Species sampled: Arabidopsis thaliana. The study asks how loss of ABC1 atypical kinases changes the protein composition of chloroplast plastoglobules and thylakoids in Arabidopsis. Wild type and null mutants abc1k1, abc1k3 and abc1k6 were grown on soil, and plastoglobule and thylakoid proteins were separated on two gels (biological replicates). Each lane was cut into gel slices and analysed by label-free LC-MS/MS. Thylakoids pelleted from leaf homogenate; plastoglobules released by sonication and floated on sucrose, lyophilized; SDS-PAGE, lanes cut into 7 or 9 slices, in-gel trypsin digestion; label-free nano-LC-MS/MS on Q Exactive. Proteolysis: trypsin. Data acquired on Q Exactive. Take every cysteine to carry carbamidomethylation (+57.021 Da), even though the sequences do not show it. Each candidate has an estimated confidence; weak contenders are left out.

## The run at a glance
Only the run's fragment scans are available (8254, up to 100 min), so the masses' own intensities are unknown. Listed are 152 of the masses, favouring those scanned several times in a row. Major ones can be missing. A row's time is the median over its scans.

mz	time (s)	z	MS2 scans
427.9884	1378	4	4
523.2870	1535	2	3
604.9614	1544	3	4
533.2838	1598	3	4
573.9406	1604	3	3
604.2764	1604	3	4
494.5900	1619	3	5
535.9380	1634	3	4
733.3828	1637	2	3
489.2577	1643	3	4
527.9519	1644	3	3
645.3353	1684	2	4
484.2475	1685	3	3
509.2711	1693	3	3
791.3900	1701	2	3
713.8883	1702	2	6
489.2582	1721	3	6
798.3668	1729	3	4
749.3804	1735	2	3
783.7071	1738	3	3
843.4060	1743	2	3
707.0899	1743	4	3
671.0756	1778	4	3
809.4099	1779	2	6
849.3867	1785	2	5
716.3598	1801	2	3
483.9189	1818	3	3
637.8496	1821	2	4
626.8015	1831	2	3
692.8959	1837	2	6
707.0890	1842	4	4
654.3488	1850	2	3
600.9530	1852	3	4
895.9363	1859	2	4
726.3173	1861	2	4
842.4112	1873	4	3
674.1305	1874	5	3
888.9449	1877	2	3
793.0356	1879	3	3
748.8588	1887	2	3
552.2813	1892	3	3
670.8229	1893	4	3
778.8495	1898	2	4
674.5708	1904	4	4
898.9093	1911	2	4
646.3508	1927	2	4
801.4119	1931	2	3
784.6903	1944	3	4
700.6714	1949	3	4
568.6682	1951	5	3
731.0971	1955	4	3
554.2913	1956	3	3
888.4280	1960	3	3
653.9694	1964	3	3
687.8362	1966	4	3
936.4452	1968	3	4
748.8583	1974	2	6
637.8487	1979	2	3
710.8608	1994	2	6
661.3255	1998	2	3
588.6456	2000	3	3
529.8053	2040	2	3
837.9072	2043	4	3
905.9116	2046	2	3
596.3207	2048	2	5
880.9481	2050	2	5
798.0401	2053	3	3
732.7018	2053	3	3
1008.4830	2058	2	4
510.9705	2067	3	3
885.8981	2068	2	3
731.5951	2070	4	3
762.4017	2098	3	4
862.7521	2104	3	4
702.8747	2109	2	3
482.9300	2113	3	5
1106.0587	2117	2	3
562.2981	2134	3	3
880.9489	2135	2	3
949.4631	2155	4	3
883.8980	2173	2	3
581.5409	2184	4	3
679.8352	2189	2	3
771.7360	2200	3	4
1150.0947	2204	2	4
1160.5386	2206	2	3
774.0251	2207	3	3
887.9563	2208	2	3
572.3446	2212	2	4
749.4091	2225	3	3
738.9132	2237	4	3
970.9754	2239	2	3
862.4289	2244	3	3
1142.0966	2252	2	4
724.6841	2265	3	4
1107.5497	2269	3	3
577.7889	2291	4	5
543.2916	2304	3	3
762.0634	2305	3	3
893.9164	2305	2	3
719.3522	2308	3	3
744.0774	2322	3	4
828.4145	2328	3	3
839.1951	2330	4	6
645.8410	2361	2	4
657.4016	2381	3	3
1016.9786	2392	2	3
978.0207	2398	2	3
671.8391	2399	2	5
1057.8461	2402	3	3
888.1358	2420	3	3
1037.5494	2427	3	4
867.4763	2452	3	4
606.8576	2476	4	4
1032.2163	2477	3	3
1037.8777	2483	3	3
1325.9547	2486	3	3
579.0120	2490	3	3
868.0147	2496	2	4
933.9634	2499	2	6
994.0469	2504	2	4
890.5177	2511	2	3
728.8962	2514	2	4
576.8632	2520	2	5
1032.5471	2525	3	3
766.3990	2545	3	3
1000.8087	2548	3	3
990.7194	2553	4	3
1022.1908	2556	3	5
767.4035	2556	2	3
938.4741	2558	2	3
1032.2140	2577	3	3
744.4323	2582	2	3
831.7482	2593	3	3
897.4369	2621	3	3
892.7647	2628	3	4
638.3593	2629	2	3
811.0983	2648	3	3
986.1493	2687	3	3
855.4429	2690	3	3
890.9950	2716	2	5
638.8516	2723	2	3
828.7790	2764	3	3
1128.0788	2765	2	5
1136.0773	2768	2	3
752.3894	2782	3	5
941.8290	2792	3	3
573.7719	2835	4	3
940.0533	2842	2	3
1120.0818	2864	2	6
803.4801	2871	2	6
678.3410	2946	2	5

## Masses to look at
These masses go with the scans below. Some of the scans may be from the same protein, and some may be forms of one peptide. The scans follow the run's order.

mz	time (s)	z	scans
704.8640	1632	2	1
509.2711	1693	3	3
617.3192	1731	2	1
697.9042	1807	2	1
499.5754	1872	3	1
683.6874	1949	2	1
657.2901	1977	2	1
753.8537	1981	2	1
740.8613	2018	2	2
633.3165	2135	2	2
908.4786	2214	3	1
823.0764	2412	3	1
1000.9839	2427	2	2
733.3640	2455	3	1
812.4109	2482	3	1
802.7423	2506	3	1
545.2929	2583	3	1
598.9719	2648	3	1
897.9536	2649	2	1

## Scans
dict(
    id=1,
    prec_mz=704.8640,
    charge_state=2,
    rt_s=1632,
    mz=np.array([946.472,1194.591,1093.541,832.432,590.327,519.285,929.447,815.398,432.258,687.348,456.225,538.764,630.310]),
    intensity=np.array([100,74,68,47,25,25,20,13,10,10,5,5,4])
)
Marked peaks: y4 = 432.258 | y5 = 519.285 | y6 = 590.327 | y8 = 832.432 | y9 = 946.472 | y10 = 1093.541 | y11 = 1194.591 | y8-NH3 = 815.398 | y9-NH3 = 929.447 | y10-NH3++ = 538.764 | b6-H2O = 687.348
Peptide call: LTTFNQNASSAVR 0.99

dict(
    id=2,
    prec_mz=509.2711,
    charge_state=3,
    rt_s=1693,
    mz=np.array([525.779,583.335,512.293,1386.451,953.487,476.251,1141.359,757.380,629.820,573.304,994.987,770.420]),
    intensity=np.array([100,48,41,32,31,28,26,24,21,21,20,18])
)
Marked peaks: y4 = 512.293 | y5 = 583.335 | y8 = 953.487 | y9++ = 525.779 | b4 = 476.251 | b5 = 573.304 | b7 = 757.380
Peptide call: KPYSPPSWASHLR 0.90

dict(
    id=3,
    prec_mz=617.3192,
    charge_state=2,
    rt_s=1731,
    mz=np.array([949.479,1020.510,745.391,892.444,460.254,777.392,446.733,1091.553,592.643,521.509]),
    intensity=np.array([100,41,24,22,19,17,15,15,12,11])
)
Marked peaks: y4 = 460.254 | y6 = 745.391 | y7++ = 446.733 | y8 = 949.479 | y9 = 1020.510 | y10 = 1091.553
Peptide call: AAAAGFEK(fo)GIDR 0.90

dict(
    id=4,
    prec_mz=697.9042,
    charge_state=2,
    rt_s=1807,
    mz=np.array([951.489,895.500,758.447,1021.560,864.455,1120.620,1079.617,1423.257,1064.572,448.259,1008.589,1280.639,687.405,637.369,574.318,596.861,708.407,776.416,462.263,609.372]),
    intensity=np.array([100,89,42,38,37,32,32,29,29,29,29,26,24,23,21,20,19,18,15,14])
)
Marked peaks: y5 = 574.318 | y6 = 687.405 | y7 = 758.447 | y8 = 895.500 | y8++ = 448.259 | y9 = 1008.589 | y10 = 1079.617 | y11++ = 596.861 | b6 = 637.369 | b7 = 708.407 | b10 = 1021.560 | b11 = 1120.620 | a6 = 609.372
Peptide call: TTLALHAIAEVQK 0.99

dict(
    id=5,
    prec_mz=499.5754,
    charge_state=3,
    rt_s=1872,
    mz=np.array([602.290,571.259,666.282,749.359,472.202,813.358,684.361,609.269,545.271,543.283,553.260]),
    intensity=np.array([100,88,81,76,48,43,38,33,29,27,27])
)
Marked peaks: y5 = 609.269 | y6 = 666.282 | y7 = 813.358 | b5 = 472.202 | b7 = 684.361 | y5-CH4SO = 545.271 | y6-CH4SO = 602.290 | y7-CH4SO = 749.359 | b6-H2O = 553.260
Peptide call: SPTGEVIFGGETM(ox)R 0.90

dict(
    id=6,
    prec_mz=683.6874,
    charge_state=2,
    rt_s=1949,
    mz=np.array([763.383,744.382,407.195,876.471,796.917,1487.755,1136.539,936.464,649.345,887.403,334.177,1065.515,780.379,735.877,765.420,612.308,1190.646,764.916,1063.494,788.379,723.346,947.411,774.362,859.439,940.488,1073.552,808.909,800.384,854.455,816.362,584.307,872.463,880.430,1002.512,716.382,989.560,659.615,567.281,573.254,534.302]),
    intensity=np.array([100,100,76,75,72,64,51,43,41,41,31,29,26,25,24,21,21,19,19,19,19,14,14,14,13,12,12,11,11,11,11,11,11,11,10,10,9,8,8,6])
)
Marked peaks: nothing assigned
Peptide call: no confident match

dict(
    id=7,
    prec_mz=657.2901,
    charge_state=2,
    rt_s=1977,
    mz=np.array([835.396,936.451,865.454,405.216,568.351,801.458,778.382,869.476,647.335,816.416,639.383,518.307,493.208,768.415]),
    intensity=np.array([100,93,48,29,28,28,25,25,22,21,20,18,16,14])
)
Marked peaks: y4 = 405.216 | y5 = 518.307 | y6 = 647.335 | y7 = 778.382 | y8 = 835.396 | y9 = 936.451
Peptide call: DDFTGMELSGNK 0.90

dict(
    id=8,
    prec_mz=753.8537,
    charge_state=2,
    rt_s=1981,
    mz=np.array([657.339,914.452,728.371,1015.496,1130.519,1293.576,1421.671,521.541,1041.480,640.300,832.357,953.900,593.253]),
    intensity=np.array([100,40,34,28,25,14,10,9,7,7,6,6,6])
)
Marked peaks: y7 = 657.339 | y8 = 728.371 | y9 = 914.452 | y10 = 1015.496 | y11 = 1130.519 | y12 = 1293.576 | b6 = 593.253 | y7-NH3 = 640.300 | b8-H2O = 832.357
Peptide call: GGVYDTWAPGGGDVR 0.90

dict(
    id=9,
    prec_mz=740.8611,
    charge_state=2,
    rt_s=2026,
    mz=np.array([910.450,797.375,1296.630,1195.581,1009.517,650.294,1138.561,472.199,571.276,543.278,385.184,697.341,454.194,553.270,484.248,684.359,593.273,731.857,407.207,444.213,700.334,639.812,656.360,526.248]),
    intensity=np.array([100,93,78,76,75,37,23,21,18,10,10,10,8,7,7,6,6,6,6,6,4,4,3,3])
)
Relative to scan 5, this peptide measures about 16.00 Da lighter. Shared peaks include scan 5's b7. Moved by the same mass: that scan's y5 to 593.273, y6 to 650.294.
Marked peaks: y3 = 407.207 | y5 = 593.273 | y6 = 650.294 | y8 = 910.450 | y9 = 1009.517 | y10 = 1138.561 | y11 = 1195.581 | y12 = 1296.630 | y13++ = 697.341 | b6 = 571.276 | b7 = 684.359 | y12-H2O++ = 639.812 | b5-H2O = 454.194 | a6 = 543.278 | a7 = 656.360 | parent-H2O++ = 731.857
Peptide call: SPTGEVIFGGETMR 0.99

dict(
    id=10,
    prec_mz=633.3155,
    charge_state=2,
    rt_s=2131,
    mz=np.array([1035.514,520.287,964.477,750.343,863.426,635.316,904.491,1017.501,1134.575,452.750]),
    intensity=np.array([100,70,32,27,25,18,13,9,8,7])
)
Marked peaks: y4 = 520.287 | y5 = 635.316 | y6 = 750.343 | y7 = 863.426 | y8 = 964.477 | y9 = 1035.514 | y10 = 1134.575 | y9-H2O = 1017.501
Peptide call: MVATLDDPFTR 0.99

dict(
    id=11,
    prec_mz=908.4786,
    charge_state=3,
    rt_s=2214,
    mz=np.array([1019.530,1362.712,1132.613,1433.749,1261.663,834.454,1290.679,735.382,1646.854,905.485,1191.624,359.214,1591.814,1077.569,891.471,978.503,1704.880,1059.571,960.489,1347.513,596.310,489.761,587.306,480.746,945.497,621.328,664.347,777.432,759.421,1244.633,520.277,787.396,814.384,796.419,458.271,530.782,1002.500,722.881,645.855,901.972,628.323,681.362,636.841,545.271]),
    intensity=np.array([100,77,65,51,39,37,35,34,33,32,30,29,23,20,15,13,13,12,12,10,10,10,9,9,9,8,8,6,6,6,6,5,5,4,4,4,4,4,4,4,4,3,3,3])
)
Marked peaks: y4 = 458.271 | y5 = 621.328 | y6 = 735.382 | y7 = 834.454 | y8 = 905.485 | y9 = 1019.530 | y10 = 1132.613 | y11 = 1261.663 | y12 = 1362.712 | y13 = 1433.749 | y16 = 1646.854 | b7 = 664.347 | b8 = 777.432 | b9 = 891.471 | b10 = 978.503 | b10++ = 489.761 | b11 = 1077.569 | b13 = 1191.624 | b13++ = 596.310 | b14 = 1290.679 | b14++ = 645.855 | b15++ = 681.362 | b17 = 1591.814 | b17++ = 796.419 | b18 = 1704.880 | b20++ = 945.497 | y9-NH3 = 1002.500 | y11-NH3 = 1244.633 | b8-H2O = 759.421 | b10-H2O = 960.489 | b10-H2O++ = 480.746 | b11-H2O = 1059.571 | b11-NH3++ = 530.782 | b13-H2O++ = 587.306 | b14-H2O++ = 636.841 | b16-H2O++ = 722.881 | b17-H2O++ = 787.396
Peptide call: THAPLGSLNSVGGVATEINAVNYVSPR 0.99

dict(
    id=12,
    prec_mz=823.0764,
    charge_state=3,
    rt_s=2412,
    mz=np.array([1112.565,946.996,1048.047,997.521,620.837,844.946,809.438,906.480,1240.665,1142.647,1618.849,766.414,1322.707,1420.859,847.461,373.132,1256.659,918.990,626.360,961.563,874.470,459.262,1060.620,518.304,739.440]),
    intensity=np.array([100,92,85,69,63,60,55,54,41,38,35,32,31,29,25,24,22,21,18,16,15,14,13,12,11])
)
Marked peaks: y11 = 1142.647 | y14++ = 809.438 | y15++ = 844.946 | y17++ = 946.996 | y18++ = 997.521 | y19++ = 1048.047 | y20++ = 1112.565 | b3 = 373.132
Peptide call: DQETTGFAWW(diox)AGNARLINLSGK 0.20; DQETTGFAW(diox)WAGNARLINLSGK 0.20; other 0.60
The site of the modification is ambiguous.

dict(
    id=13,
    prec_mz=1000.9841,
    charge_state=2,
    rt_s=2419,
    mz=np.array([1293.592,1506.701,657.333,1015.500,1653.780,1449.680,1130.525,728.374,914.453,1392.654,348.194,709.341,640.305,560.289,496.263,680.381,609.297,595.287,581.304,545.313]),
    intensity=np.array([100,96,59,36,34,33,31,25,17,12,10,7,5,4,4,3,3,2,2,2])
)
Against scan 8, the neutral mass is about 494.26 Da heavier. The peaks in common include that scan's y7, y8, y9, y10, y11 and y12.
Marked peaks: y6 = 560.289 | y7 = 657.333 | y8 = 728.374 | y9 = 914.453 | y10 = 1015.500 | y11 = 1130.525 | y12 = 1293.592 | y13 = 1392.654 | y14 = 1449.680 | y15 = 1506.701 | y16 = 1653.780 | b3 = 348.194 | b6 = 609.297 | y7-NH3 = 640.305
Peptide call: ALYFGGVYDTWAPGGGDVR 0.99

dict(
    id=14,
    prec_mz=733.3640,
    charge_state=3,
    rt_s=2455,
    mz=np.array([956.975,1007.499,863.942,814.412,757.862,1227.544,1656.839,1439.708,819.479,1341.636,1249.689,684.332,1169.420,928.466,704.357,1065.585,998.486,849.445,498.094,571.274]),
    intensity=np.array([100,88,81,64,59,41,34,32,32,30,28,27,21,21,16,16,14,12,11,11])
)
Marked peaks: y11++ = 684.332 | y12++ = 757.862 | y13++ = 814.412 | y14++ = 863.942 | y15++ = 928.466 | y16++ = 956.975 | y17++ = 1007.499 | y18+++ = 704.357 | b6 = 571.274 | y17-H2O++ = 998.486
Peptide call: SPTGEVIFGGETMRFWDLR 0.90

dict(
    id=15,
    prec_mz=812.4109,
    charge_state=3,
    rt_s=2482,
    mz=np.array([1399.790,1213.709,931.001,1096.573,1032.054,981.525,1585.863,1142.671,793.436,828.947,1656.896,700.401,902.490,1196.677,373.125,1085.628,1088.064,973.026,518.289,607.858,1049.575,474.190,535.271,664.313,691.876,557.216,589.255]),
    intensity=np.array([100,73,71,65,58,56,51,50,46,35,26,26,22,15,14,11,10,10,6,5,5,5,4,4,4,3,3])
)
Marked peaks: y5 = 518.289 | y10 = 1085.628 | y11 = 1142.671 | y12 = 1213.709 | y13 = 1399.790 | y13++ = 700.401 | y14 = 1585.863 | y14++ = 793.436 | y15 = 1656.896 | y15++ = 828.947 | y16++ = 902.490 | y17++ = 931.001 | y18++ = 981.525 | y19++ = 1032.054 | y20++ = 1096.573 | b4 = 474.190 | y12-NH3 = 1196.677 | y13-NH3++ = 691.876 | y18-NH3++ = 973.026 | y20-NH3++ = 1088.064 | b5-H2O = 557.216
Peptide call: DQETTGFAWWAGNARLINLSGK 0.99

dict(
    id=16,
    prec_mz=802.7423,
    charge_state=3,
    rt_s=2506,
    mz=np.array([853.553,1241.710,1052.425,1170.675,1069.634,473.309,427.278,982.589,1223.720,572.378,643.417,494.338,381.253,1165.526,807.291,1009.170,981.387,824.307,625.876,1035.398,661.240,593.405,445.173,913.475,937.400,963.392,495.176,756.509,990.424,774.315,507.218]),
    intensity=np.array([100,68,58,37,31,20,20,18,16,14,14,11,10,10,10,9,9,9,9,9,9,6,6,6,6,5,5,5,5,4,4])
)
Marked peaks: y4 = 473.309 | y5 = 572.378 | y6 = 643.417 | y7 = 756.509 | y8 = 853.553 | y8++ = 427.278 | y9 = 982.589 | y10 = 1069.634 | y11 = 1170.675 | y12 = 1241.710 | b4 = 507.218 | b9 = 981.387 | b10 = 1052.425 | y12-H2O = 1223.720 | b10-NH3 = 1035.398 | internal-PLAV = 381.253 | internal-PLAVL = 494.338 | internal-YDTD = 495.176 | internal-PLAVLV = 593.405
Peptide call: DIYDTDGSNAIATSEPLAVLVNK 0.99

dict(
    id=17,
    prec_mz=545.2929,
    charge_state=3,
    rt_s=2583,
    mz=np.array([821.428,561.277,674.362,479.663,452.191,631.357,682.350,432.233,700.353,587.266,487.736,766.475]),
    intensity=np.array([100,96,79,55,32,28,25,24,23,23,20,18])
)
Marked peaks: y3 = 432.233 | y4 = 561.277 | y5 = 674.362 | y6 = 821.428 | b5 = 587.266 | b6 = 700.353
Peptide call: LTEENLLFLEAWR 0.99

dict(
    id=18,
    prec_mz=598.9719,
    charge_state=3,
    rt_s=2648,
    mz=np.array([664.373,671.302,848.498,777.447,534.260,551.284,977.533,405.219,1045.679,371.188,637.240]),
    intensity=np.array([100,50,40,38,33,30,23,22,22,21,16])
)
Marked peaks: y4 = 551.284 | y5 = 664.373 | y6 = 777.447 | y7 = 848.498 | y8 = 977.533 | b6 = 671.302 | y3-H2O = 405.219 | y4-NH3 = 534.260
Peptide call: NLNEAEFEALLQEFK 0.90

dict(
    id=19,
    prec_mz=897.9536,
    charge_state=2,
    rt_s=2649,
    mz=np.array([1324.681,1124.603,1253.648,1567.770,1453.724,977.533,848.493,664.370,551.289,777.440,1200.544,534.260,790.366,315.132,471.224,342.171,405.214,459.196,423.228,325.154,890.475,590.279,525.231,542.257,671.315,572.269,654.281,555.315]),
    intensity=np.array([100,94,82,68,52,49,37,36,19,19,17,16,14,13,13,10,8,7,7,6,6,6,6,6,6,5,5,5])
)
The same neutral mass as scan 18, in a different charge state and at about the same time. Recurring here: scan 18's y4, y5, y7 and y8.
Marked peaks: y3 = 423.228 | y4 = 551.289 | y5 = 664.370 | y7 = 848.493 | y8 = 977.533 | y9 = 1124.603 | y10 = 1253.648 | y11 = 1324.681 | y12 = 1453.724 | y13 = 1567.770 | b4 = 471.224 | b5 = 542.257 | y3-H2O = 405.214 | y4-NH3 = 534.260 | b3-NH3 = 325.154 | b5-NH3 = 525.231 | b6-NH3 = 654.281 | internal-NEA = 315.132
Peptide call: NLNEAEFEALLQEFK 0.99

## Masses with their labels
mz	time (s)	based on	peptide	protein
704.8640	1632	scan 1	LTTFNQNASSAVR	CTPA2
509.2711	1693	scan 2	KPYSPPSWASHLR	DCD
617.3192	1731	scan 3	AAAAGFEK(fo)GIDR	psbC
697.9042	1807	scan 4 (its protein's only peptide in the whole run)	TTLALHAIAEVQK	RECA (rests on one peptide)
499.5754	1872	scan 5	SPTGEVIFGGETM(ox)R	psbC
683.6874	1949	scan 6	not assigned	-
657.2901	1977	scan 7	DDFTGMELSGNK	DCD
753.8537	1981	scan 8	GGVYDTWAPGGGDVR	psbC
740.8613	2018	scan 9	SPTGEVIFGGETMR	psbC
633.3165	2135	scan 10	MVATLDDPFTR	CTPA2
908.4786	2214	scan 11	THAPLGSLNSVGGVATEINAVNYVSPR	psbC
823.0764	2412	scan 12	DQETTGFAWW(diox)AGNARLINLSGK (only a guess)	psbC, if the peptide is right
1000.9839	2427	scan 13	ALYFGGVYDTWAPGGGDVR	psbC
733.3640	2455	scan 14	SPTGEVIFGGETMRFWDLR	psbC
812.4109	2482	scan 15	DQETTGFAWWAGNARLINLSGK	psbC
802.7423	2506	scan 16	DIYDTDGSNAIATSEPLAVLVNK	CTPA2
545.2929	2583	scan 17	LTEENLLFLEAWR	CTPA2
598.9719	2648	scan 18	NLNEAEFEALLQEFK	CRD1
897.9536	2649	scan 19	NLNEAEFEALLQEFK	CRD1

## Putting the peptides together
- Scans 1, 10, 16 and 17: 4 peptides of Carboxyl-terminal-processing peptidase 2, chloroplastic (CTPA2, O23614). These scans cover residues 127-139, 181-191, 326-338 and 391-413 of its 515 residues.
- Scans 2 and 7: 2 peptides of Bifunctional D-cysteine desulfhydrase/1-aminocyclopropane-1-carboxylate deaminase, mitochondrial (DCD, F4HYF3). These scans cover residues 35-47 and 82-93 of its 401 residues.
- Scans 3, 5, 8, 9, 11, 13, 14 and 15: 7 peptides of Photosystem II CP43 reaction center protein (psbC, P56778). These scans cover residues 27-48, 179-197, 344-362, 397-423 and 450-461 of its 473 residues. Scan 12 may belong here too.